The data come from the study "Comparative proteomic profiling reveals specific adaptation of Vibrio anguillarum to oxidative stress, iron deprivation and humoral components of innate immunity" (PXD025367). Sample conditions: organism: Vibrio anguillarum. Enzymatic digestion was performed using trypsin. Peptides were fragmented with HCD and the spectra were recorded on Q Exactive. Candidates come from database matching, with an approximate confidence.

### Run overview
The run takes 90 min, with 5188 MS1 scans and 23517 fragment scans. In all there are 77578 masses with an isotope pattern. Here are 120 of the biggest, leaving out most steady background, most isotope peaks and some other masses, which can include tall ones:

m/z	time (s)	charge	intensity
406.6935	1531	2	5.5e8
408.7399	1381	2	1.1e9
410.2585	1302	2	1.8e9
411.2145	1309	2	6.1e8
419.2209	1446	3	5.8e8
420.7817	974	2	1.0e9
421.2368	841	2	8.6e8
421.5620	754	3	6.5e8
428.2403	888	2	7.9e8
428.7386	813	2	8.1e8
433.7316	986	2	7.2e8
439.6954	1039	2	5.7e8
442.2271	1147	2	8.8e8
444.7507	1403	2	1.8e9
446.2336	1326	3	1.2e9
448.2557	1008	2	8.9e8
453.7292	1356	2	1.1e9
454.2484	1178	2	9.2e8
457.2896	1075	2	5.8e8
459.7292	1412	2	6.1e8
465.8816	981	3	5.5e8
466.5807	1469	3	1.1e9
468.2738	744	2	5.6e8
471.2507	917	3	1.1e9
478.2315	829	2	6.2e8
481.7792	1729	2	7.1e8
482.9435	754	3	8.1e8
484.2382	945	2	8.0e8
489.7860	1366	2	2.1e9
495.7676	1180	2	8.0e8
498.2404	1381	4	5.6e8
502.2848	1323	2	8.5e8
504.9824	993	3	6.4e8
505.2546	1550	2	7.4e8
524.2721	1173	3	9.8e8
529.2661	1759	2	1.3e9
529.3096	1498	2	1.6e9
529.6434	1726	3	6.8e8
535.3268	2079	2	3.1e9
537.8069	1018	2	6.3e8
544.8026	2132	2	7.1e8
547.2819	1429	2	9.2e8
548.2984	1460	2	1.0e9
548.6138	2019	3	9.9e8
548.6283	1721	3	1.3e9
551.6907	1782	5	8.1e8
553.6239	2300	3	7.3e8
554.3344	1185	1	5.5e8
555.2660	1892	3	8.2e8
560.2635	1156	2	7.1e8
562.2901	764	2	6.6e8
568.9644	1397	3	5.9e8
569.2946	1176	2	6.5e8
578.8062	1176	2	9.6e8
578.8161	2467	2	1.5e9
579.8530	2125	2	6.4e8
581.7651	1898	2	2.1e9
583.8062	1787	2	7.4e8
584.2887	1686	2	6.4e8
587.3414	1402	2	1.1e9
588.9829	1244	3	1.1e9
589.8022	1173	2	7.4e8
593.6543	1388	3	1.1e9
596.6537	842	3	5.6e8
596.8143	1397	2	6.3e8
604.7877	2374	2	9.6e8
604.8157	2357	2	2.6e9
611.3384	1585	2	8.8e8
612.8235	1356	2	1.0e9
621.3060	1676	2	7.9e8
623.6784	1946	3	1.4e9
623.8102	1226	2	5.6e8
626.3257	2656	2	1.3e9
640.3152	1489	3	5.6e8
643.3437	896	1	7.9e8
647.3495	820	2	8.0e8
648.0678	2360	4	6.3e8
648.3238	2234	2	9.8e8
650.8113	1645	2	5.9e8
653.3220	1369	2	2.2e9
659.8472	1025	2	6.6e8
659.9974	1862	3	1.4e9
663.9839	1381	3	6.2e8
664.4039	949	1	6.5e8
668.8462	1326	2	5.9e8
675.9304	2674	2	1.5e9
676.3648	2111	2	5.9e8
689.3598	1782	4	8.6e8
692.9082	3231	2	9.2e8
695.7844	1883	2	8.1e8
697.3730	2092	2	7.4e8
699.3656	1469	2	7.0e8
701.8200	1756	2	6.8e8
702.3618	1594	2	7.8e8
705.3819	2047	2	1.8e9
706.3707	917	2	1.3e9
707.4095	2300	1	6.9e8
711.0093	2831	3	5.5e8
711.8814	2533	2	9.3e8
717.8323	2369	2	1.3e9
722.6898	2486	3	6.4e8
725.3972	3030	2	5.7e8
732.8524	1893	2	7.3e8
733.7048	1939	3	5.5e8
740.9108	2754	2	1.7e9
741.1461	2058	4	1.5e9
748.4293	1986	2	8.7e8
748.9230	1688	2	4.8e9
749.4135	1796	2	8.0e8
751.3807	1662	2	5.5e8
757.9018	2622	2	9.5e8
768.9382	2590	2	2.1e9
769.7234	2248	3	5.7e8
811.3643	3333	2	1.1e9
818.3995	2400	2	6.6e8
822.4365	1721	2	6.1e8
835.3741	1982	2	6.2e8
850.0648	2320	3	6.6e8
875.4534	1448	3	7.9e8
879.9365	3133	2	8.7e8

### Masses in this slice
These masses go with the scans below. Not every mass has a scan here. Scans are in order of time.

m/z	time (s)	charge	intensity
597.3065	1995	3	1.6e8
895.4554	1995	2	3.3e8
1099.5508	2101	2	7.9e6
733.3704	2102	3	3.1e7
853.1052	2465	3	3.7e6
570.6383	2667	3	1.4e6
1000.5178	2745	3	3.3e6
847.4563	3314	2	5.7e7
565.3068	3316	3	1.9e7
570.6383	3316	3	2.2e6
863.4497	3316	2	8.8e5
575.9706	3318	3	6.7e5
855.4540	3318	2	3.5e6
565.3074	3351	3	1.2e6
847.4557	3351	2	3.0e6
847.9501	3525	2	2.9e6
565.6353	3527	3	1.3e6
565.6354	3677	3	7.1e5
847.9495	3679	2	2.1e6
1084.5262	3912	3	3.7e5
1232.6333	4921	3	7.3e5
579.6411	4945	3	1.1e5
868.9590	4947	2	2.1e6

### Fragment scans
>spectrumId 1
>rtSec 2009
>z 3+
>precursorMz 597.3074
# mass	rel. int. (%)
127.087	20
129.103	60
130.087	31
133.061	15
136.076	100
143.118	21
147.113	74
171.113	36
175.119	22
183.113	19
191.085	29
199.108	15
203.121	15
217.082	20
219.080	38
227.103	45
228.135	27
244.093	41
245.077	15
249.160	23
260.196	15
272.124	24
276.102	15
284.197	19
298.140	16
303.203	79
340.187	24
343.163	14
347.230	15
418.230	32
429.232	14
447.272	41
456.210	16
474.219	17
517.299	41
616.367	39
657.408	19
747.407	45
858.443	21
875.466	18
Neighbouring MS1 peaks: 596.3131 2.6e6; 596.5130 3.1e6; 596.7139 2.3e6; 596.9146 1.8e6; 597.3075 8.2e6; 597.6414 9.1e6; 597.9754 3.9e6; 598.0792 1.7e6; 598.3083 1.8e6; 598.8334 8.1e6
Top hit: LGSSEVDQVQMVVDGVK
Conf.: 0.99
Interpreted peaks: 303.20: y3 | 147.11: y1 | 129.10: y1-H2O | 747.41: y7 | 244.09: int DQ | 517.30: y5 | 616.37: y6 | 171.11: b2 | 418.23: y4 | 130.09: y1-NH3 | 228.14: int QV | 272.12: int VDG | 143.12: a2 | 858.44: y8-NH3 | 217.08: int SE | 875.47: y8 | 474.22: b5 | 456.21: b5-H2O | 429.23: y8-H2O++ | 343.16: int VDQ

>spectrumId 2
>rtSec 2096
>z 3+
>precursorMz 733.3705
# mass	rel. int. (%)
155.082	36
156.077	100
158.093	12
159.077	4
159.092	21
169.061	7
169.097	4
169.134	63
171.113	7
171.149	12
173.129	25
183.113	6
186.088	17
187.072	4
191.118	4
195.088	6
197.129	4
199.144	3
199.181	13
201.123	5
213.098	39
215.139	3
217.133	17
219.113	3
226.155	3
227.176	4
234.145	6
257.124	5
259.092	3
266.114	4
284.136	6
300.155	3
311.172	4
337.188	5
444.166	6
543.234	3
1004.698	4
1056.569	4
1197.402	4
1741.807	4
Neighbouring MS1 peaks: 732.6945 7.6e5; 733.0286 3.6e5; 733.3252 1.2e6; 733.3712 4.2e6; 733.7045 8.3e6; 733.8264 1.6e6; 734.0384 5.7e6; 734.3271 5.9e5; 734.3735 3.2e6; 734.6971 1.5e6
Top hit: SLKEELGIEGPVNAAFVC[Carbamidomethyl]AGH
Conf.: 0.90
Interpreted peaks: 156.08: y1 | 213.10: y2 | 173.13: a2 | 444.17: y4 | 183.11: b2-H2O | 284.14: y3 | 195.09: y2-H2O | 201.12: b2 | 257.12: int NAA | 311.17: int PVN | 543.23: y5 | 300.16: int ELG

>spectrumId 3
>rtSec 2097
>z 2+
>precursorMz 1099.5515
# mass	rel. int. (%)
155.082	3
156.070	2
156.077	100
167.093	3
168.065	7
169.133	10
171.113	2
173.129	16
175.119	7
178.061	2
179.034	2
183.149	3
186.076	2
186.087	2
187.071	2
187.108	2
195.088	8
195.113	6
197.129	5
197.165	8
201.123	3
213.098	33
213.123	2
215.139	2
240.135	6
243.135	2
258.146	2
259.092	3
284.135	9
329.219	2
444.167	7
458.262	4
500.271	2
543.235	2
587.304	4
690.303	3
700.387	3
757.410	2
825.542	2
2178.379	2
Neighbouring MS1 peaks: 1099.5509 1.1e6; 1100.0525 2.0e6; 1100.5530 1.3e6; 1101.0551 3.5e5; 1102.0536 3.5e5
The same neutral mass as scan 2, at another charge and at about the same time. Recurring here: that scan's b2, y1, y2, y3, y4 and y5.
Top hit: SLKEELGIEGPVNAAFVC[Carbamidomethyl]AGH
Conf.: 0.99
Interpreted peaks: 156.08: y1 | 213.10: y2 | 173.13: a2 | 169.13: int PV-CO | 284.14: y3 | 195.09: y2-H2O | 444.17: y4 | 240.14: int KE-H2O | 197.13: int PV | 458.26: b4 | 587.30: b5 | 155.08: int GP | 690.30: y6 | 259.09: int EE | 700.39: b6 | 201.12: b2 | 329.22: b3 | 258.15: int KE | 500.27: int LKEE | 171.11: int LG | 187.07: int EG | 757.41: b7 | 186.09: int NA | 543.24: y5 | 215.14: int EL-CO | 243.14: int EL

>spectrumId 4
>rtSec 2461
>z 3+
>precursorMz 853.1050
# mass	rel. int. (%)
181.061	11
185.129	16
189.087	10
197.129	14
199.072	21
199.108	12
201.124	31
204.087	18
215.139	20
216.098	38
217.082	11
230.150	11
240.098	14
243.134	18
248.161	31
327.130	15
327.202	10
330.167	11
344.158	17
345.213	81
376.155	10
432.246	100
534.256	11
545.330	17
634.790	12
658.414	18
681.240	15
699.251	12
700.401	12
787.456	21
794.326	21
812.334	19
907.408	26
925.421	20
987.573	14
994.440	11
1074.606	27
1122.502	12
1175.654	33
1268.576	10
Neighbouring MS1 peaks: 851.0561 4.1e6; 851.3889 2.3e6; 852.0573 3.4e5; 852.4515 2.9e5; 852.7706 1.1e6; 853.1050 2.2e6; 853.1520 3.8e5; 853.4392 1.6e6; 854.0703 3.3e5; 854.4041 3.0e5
Top hit: ESANC[Carbamidomethyl]HILSQQLTSSLELLSPTK isolated at M+1
Conf.: 0.99
Interpreted peaks: 432.25: y4 | 345.21: y3 | 216.10: int SQ | 1175.65: y11 | 201.12: int LS | 248.16: y2 | 1074.61: y10 | 907.41: b8-H2O | 794.33: b7-H2O | 199.07: b2-H2O | 787.46: y7 | 925.42: b8 | 215.14: int LT | 812.33: b7 | 658.41: y6 | 243.13: int LE | 344.16: int SQQ | 545.33: y5 | 681.24: b6-H2O | 197.13: int LT-H2O | 987.57: y9 | 199.11: int PT | 634.79: b11++ | 699.25: b6 | 1122.50: b10-H2O | 994.44: b9-H2O | 330.17: int SLE | 230.15: y2-H2O | 217.08: b2 | 189.09: a2 | 1268.58: b11 | 327.20: y3-H2O

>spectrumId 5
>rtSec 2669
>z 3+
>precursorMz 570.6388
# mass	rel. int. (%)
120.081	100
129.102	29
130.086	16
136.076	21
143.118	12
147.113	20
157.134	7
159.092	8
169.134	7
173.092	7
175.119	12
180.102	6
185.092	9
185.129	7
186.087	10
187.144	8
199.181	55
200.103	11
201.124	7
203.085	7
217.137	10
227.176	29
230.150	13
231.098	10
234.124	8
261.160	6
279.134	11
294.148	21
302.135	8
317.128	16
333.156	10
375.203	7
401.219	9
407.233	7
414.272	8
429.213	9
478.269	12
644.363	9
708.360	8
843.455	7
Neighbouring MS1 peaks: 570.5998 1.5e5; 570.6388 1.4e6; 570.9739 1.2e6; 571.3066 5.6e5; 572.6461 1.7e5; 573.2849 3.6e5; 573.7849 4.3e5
Top hit: ILMANFLAQTEALM[Oxidation]K
Conf.: 0.90
Interpreted peaks: 120.08: immonium F | 199.18: a2 | 129.10: y1-H2O | 227.18: b2 | 294.15: y2 | 147.11: y1 | 317.13: int MAN | 130.09: y1-NH3 | 230.15: y2-CH4SO | 478.27: y4 | 200.10: int AQ | 231.10: int TE | 186.09: int AN | 333.16: int ANF | 644.36: y6-CH4SO | 708.36: y6 | 414.27: y4-CH4SO | 302.14: int TEA | 407.23: y3 | 185.13: int LA | 843.46: y8-CH4SO | 157.13: int LA-CO | 203.09: int MA | 375.20: int NFL | 261.16: int FL

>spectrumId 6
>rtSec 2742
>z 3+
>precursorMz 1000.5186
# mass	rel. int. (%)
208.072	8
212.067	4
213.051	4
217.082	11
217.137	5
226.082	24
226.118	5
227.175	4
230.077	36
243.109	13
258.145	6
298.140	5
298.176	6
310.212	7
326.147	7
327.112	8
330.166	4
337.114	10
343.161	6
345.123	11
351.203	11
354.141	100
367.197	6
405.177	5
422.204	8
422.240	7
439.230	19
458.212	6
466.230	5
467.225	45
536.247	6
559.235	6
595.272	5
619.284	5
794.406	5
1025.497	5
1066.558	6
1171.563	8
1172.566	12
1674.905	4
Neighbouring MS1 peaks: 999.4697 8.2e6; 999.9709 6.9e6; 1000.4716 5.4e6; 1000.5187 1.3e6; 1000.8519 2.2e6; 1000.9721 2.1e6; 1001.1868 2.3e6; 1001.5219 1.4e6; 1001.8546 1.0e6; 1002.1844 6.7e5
Top hit: DNLDTPVIPSC[Carbamidomethyl]IPVC[Carbamidomethyl]GRPTVSLSVFQK
Conf.: 0.60
Could also be: other - 0.40
Interpreted peaks: 230.08: b2 | 422.24: y3 | 559.24: b5 | 1066.56: y19++ | 343.16: b3 | 258.15: y2-NH3 | 212.07: b2-H2O | 1674.91: y15 | 213.05: b2-NH3

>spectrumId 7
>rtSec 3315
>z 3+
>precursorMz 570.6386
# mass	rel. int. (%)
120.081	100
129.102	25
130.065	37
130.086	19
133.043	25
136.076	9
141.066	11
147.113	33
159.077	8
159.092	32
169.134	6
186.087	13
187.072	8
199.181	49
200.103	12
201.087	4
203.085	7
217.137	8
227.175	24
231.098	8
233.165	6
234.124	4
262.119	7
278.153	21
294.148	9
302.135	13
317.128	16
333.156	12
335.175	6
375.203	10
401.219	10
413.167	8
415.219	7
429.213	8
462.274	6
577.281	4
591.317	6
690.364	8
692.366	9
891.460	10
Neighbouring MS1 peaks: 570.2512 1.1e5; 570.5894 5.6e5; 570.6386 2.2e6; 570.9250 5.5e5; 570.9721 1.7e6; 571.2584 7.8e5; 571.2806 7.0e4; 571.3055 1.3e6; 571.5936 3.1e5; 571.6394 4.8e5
Top hit: ILM[Oxidation]ANFLAQTEALMK
Conf.: 0.99
Interpreted peaks: 120.08: immonium F | 199.18: a2 | 147.11: y1 | 129.10: y1-H2O | 227.18: b2 | 278.15: y2 | 130.09: y1-NH3 | 186.09: int AN | 302.14: int TEA | 333.16: int ANF | 200.10: int AQ | 375.20: int NFL | 891.46: y8 | 692.37: y6 | 231.10: int TE | 415.22: int TEAL | 262.12: int NF | 462.27: y4 | 591.32: y5 | 201.09: int EA | 234.12: int NF-CO

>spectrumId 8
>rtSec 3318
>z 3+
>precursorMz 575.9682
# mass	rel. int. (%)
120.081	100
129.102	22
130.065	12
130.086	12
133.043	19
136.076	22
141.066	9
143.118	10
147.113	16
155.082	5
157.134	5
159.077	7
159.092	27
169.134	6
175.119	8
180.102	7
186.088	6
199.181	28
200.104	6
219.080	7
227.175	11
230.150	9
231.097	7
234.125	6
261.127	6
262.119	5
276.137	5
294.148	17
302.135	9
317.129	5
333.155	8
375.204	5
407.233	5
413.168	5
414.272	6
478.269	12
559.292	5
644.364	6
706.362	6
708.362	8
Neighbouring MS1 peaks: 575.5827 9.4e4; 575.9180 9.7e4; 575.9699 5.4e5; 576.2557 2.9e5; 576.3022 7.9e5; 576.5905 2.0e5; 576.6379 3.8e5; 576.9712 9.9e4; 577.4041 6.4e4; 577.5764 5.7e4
Relative to scan 5, the neutral mass is about 15.99 Da heavier. Recurring here: that scan's b2, y1, y2, y3, y4 and y6.
Top hit: ILM[Oxidation]ANFLAQTEALM[Oxidation]K
Conf.: 0.99
Interpreted peaks: 120.08: immonium F | 199.18: a2 | 129.10: y1-H2O | 294.15: y2 | 147.11: y1 | 478.27: y4 | 130.09: y1-NH3 | 227.18: b2 | 230.15: y2-CH4SO | 302.14: int TEA | 708.36: y6 | 333.16: int ANF | 231.10: int TE | 219.08: int M[Oxidation]A | 186.09: int AN | 200.10: int AQ | 706.36: b6 | 261.13: int LM[Oxidation] | 644.36: y6-CH4SO | 414.27: y4-CH4SO | 234.13: int NF-CO | 559.29: b5 | 375.20: int NFL | 262.12: int NF | 407.23: y3 | 276.14: y2-H2O

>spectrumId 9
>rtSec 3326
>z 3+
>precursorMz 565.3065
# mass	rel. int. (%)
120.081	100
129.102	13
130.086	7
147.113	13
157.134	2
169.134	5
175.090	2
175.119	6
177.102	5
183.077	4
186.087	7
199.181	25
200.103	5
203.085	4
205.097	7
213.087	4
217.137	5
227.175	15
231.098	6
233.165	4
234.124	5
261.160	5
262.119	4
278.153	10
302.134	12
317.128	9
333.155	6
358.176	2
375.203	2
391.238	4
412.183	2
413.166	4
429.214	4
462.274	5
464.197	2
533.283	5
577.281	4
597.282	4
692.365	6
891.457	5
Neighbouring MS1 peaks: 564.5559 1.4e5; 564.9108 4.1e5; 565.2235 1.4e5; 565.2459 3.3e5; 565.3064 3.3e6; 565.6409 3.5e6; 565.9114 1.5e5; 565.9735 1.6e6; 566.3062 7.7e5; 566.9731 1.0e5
Against scan 7, this peptide measures about 16.00 Da lighter. Recurring here: scan 7's b2, y1, y2, y4, y6 and y8.
Top hit: ILMANFLAQTEALMK
Conf.: 0.99
Interpreted peaks: 120.08: immonium F | 199.18: a2 | 227.18: b2 | 147.11: y1 | 129.10: y1-H2O | 302.13: int TEA | 278.15: y2 | 317.13: int MAN | 130.09: y1-NH3 | 186.09: int AN | 333.16: int ANF | 692.37: y6 | 231.10: int TE | 462.27: y4 | 200.10: int AQ | 234.12: int NF-CO | 891.46: y8 | 261.16: int FL | 391.24: y3 | 213.09: int TE-H2O | 262.12: int NF | 203.09: int MA | 233.17: int FL-CO | 175.09: int MA-CO | 375.20: int NFL | 464.20: int MANF

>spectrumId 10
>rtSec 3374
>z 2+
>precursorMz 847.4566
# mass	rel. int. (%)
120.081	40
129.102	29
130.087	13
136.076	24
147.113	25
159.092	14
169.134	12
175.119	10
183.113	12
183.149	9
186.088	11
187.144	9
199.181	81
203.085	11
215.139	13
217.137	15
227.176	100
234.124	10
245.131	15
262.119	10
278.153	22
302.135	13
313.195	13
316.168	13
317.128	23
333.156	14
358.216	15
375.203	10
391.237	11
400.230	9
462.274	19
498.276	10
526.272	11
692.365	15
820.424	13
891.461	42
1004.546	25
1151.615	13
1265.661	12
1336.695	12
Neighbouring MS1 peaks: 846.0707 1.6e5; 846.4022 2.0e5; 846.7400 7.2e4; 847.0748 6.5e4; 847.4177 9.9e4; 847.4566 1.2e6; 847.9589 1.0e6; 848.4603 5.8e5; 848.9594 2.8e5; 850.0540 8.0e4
Same neutral mass as scan 9, in a different charge state. Shared peaks include that scan's b2, y1, y2, y3, y4, y6 and y8.
Top hit: ILMANFLAQTEALMK
Conf.: 0.99
Interpreted peaks: 227.18: b2 | 199.18: a2 | 891.46: y8 | 120.08: immonium F | 129.10: y1-H2O | 1004.55: y9 | 147.11: y1 | 317.13: int MAN | 278.15: y2 | 462.27: y4 | 358.22: b3 | 245.13: int LM | 217.14: int LM-CO | 692.37: y6 | 333.16: int ANF | 1151.62: y10 | 316.17: int LMA | 130.09: y1-NH3 | 820.42: y7 | 302.14: int TEA | 1336.70: y12 | 1265.66: y11 | 186.09: int AN | 391.24: y3 | 526.27: b5-NH3 | 203.09: int MA | 375.20: int NFL | 234.12: int NF-CO | 262.12: int NF

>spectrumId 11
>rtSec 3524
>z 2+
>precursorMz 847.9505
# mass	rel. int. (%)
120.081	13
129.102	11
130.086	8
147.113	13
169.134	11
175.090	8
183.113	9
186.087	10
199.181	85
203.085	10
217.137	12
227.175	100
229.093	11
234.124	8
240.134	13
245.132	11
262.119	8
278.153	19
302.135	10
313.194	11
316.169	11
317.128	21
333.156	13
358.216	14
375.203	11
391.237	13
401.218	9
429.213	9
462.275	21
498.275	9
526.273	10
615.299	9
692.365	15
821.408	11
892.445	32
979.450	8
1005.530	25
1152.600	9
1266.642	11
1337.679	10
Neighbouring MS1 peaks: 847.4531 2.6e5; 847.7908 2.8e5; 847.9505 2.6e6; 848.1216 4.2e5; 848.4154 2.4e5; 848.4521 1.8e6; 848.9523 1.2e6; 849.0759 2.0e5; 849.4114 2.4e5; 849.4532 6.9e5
Relative to scan 10, the neutral mass is about 0.99 Da heavier. Recurring here: that scan's b2, b3, y1, y2, y3, y4 and y6. Moved by the same mass: scan 10's y7 to 821.41, y8 to 892.45, y9 to 1005.53, y10 to 1152.60, y11 to 1266.64.
Top hit: ILMANFLAQ[Deamidated]TEALMK
Conf.: 0.99
Interpreted peaks: 227.18: b2 | 199.18: a2 | 892.45: y8 | 1005.53: y9 | 317.13: int MAN | 462.28: y4 | 278.15: y2 | 692.37: y6 | 358.22: b3 | 120.08: immonium F | 147.11: y1 | 391.24: y3 | 333.16: int ANF | 217.14: int LM-CO | 245.13: int LM | 129.10: y1-H2O | 821.41: y7 | 375.20: int NFL | 316.17: int LMA | 1266.64: y11 | 302.14: int AQ[Deamidated]T | 186.09: int AN | 203.09: int MA | 1337.68: y12 | 526.27: b5-NH3 | 1152.60: y10 | 234.12: int NF-CO | 262.12: int NF | 175.09: int MA-CO | 130.09: y1-NH3

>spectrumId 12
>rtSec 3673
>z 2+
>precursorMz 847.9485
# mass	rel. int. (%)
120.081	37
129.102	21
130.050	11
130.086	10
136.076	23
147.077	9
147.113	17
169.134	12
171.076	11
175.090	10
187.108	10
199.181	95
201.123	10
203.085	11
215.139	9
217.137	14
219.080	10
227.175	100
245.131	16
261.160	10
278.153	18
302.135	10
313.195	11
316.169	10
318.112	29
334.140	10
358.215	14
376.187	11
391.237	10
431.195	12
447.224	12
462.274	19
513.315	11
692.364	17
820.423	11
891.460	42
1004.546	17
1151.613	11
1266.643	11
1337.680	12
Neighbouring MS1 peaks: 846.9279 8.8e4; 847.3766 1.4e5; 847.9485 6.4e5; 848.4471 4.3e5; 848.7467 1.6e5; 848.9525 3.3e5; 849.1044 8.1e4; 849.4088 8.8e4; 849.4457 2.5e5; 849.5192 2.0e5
The same precursor as scan 11, but 2 min later. A modification may sit on another residue here, which would move the fragments between the two sites. The peaks in common include scan 11's b3, y1, y2, y3, y4, y6, y11 and y12.
Top hit: ILMAN[Deamidated]FLAQTEALMK
Conf.: 0.99
Interpreted peaks: 227.18: b2 | 199.18: a2 | 891.46: y8 | 120.08: immonium F | 318.11: int MAN[Deamidated] | 129.10: y1-H2O | 462.27: y4 | 278.15: y2 | 147.11: y1 | 692.36: y6 | 1004.55: y9 | 245.13: int LM | 358.22: b3 | 217.14: int LM-CO | 447.22: int AN[Deamidated]FL | 1337.68: y12 | 431.20: int LMAN[Deamidated] | 203.09: int MA | 376.19: int N[Deamidated]FL | 820.42: y7 | 1266.64: y11 | 1151.61: y10 | 302.14: int TEA | 130.09: y1-NH3 | 175.09: int MA-CO | 391.24: y3 | 334.14: int AN[Deamidated]F | 316.17: int LMA | 261.16: int FL

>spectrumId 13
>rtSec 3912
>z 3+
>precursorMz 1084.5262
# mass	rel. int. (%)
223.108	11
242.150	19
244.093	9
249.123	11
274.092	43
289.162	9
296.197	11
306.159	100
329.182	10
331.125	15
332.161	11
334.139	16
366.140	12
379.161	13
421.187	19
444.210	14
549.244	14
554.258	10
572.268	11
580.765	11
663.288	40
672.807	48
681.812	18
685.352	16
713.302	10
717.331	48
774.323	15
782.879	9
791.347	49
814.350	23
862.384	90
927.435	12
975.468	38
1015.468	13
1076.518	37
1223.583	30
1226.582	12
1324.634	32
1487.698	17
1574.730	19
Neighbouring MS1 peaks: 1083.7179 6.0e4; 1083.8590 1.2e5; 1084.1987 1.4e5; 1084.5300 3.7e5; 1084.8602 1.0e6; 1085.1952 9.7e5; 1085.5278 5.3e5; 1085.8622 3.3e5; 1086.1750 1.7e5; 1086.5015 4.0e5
Top hit: AAVSDQLDNTYTTALLSYTFTLAQNQDMR
Conf.: 0.99
Interpreted peaks: 306.16: y2 | 862.38: y7 | 791.35: y6 | 663.29: y5 | 975.47: y8 | 1076.52: y9 | 1324.63: y11 | 1223.58: y10 | 421.19: y3 | 1574.73: y13 | 242.15: b3 | 1487.70: y12 | 685.35: b7 | 331.13: int SDQ | 774.32: y6-NH3 | 444.21: b5 | 549.24: y4 | 1015.47: b10 | 379.16: int NTY | 249.12: int TF | 572.27: b6 | 554.26: b6-H2O | 329.18: b4 | 244.09: int DQ

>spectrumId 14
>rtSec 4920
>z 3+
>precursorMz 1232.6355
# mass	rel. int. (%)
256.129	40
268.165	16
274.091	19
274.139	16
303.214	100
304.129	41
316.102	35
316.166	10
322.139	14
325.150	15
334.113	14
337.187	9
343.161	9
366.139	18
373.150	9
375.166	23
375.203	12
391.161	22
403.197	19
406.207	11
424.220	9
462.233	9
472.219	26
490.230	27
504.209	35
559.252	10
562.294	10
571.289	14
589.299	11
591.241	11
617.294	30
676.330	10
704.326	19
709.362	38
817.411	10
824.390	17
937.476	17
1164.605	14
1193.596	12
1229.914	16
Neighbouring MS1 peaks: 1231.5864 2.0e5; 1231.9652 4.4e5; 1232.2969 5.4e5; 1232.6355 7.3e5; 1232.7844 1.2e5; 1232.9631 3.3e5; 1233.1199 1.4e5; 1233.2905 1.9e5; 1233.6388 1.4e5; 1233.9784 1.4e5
Top hit: VSSFSVSPNYEIIFFASDVLEVVNIIDFSGDKR isolated at M+2
Conf.: 0.60
Could also be: other - 0.40
Interpreted peaks: 303.21: y2 | 304.13: int SSF-H2O | 256.13: b3-H2O | 709.36: y6 | 504.21: int PNYE | 617.29: int PNYEI | 490.23: b5-H2O | 375.17: int PNY | 403.20: b4-H2O | 937.48: y8 | 824.39: y7 | 274.14: b3 | 322.14: int SSF | 1164.61: y10 | 589.30: b6-H2O | 562.29: y5 | 676.33: b7-H2O

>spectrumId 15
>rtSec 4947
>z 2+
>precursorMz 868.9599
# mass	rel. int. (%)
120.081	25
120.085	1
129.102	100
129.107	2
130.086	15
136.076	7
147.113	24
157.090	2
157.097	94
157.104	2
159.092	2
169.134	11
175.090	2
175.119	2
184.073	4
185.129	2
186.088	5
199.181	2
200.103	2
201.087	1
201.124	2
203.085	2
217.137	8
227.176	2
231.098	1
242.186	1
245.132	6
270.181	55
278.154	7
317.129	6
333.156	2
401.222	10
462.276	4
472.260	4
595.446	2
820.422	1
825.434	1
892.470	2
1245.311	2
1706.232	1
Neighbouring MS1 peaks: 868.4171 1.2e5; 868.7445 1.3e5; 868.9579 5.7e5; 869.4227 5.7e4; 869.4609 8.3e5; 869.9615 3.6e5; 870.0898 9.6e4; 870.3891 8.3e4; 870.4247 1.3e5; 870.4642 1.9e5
Against scan 10, the neutral mass is about 43.01 Da heavier. Shared peaks include that scan's y1, y2, y4 and y7. Moved by the same mass: that scan's b2 to 270.18, b3 to 401.22.
Top hit: [Carbamyl]-ILMANFLAQTEALMK
Conf.: 0.90
Interpreted peaks: 129.10: a1 | 157.10: b1 | 270.18: b2 | 120.08: immonium F | 147.11: y1 | 130.09: y1-NH3 | 401.22: b3 | 217.14: int LM-CO | 278.15: y2 | 317.13: int MAN | 245.13: int LM | 186.09: int AN | 472.26: b4 | 462.28: y4 | 333.16: int ANF | 175.09: int MA-CO | 203.09: int MA | 200.10: int AQ | 185.13: int LA | 820.42: y7 | 201.09: int EA | 231.10: int TE | 242.19: a2

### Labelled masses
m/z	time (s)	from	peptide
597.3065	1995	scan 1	LGSSEVDQVQMVVDGVK
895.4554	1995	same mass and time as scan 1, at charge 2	LGSSEVDQVQMVVDGVK
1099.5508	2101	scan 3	SLKEELGIEGPVNAAFVC[Carbamidomethyl]AGH
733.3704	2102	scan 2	SLKEELGIEGPVNAAFVC[Carbamidomethyl]AGH
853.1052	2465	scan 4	ESANC[Carbamidomethyl]HILSQQLTSSLELLSPTK isolated at M+1
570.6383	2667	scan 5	ILMANFLAQTEALM[Oxidation]K
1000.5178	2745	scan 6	DNLDTPVIPSC[Carbamidomethyl]IPVC[Carbamidomethyl]GRPTVSLSVFQK (uncertain)
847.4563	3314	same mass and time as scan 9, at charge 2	ILMANFLAQTEALMK
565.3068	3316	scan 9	ILMANFLAQTEALMK
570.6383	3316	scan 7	ILM[Oxidation]ANFLAQTEALMK
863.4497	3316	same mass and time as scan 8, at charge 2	ILM[Oxidation]ANFLAQTEALM[Oxidation]K
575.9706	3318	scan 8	ILM[Oxidation]ANFLAQTEALM[Oxidation]K
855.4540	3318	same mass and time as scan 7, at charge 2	ILM[Oxidation]ANFLAQTEALMK
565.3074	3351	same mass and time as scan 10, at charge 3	ILMANFLAQTEALMK
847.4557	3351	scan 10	ILMANFLAQTEALMK
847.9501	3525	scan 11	ILMANFLAQ[Deamidated]TEALMK
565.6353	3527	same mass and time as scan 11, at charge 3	ILMANFLAQ[Deamidated]TEALMK
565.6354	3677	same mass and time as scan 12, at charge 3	ILMAN[Deamidated]FLAQTEALMK
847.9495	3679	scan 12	ILMAN[Deamidated]FLAQTEALMK
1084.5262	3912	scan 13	AAVSDQLDNTYTTALLSYTFTLAQNQDMR
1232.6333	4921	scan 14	VSSFSVSPNYEIIFFASDVLEVVNIIDFSGDKR isolated at M+2 (uncertain)
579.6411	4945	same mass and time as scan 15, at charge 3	[Carbamyl]-ILMANFLAQTEALMK
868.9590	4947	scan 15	[Carbamyl]-ILMANFLAQTEALMK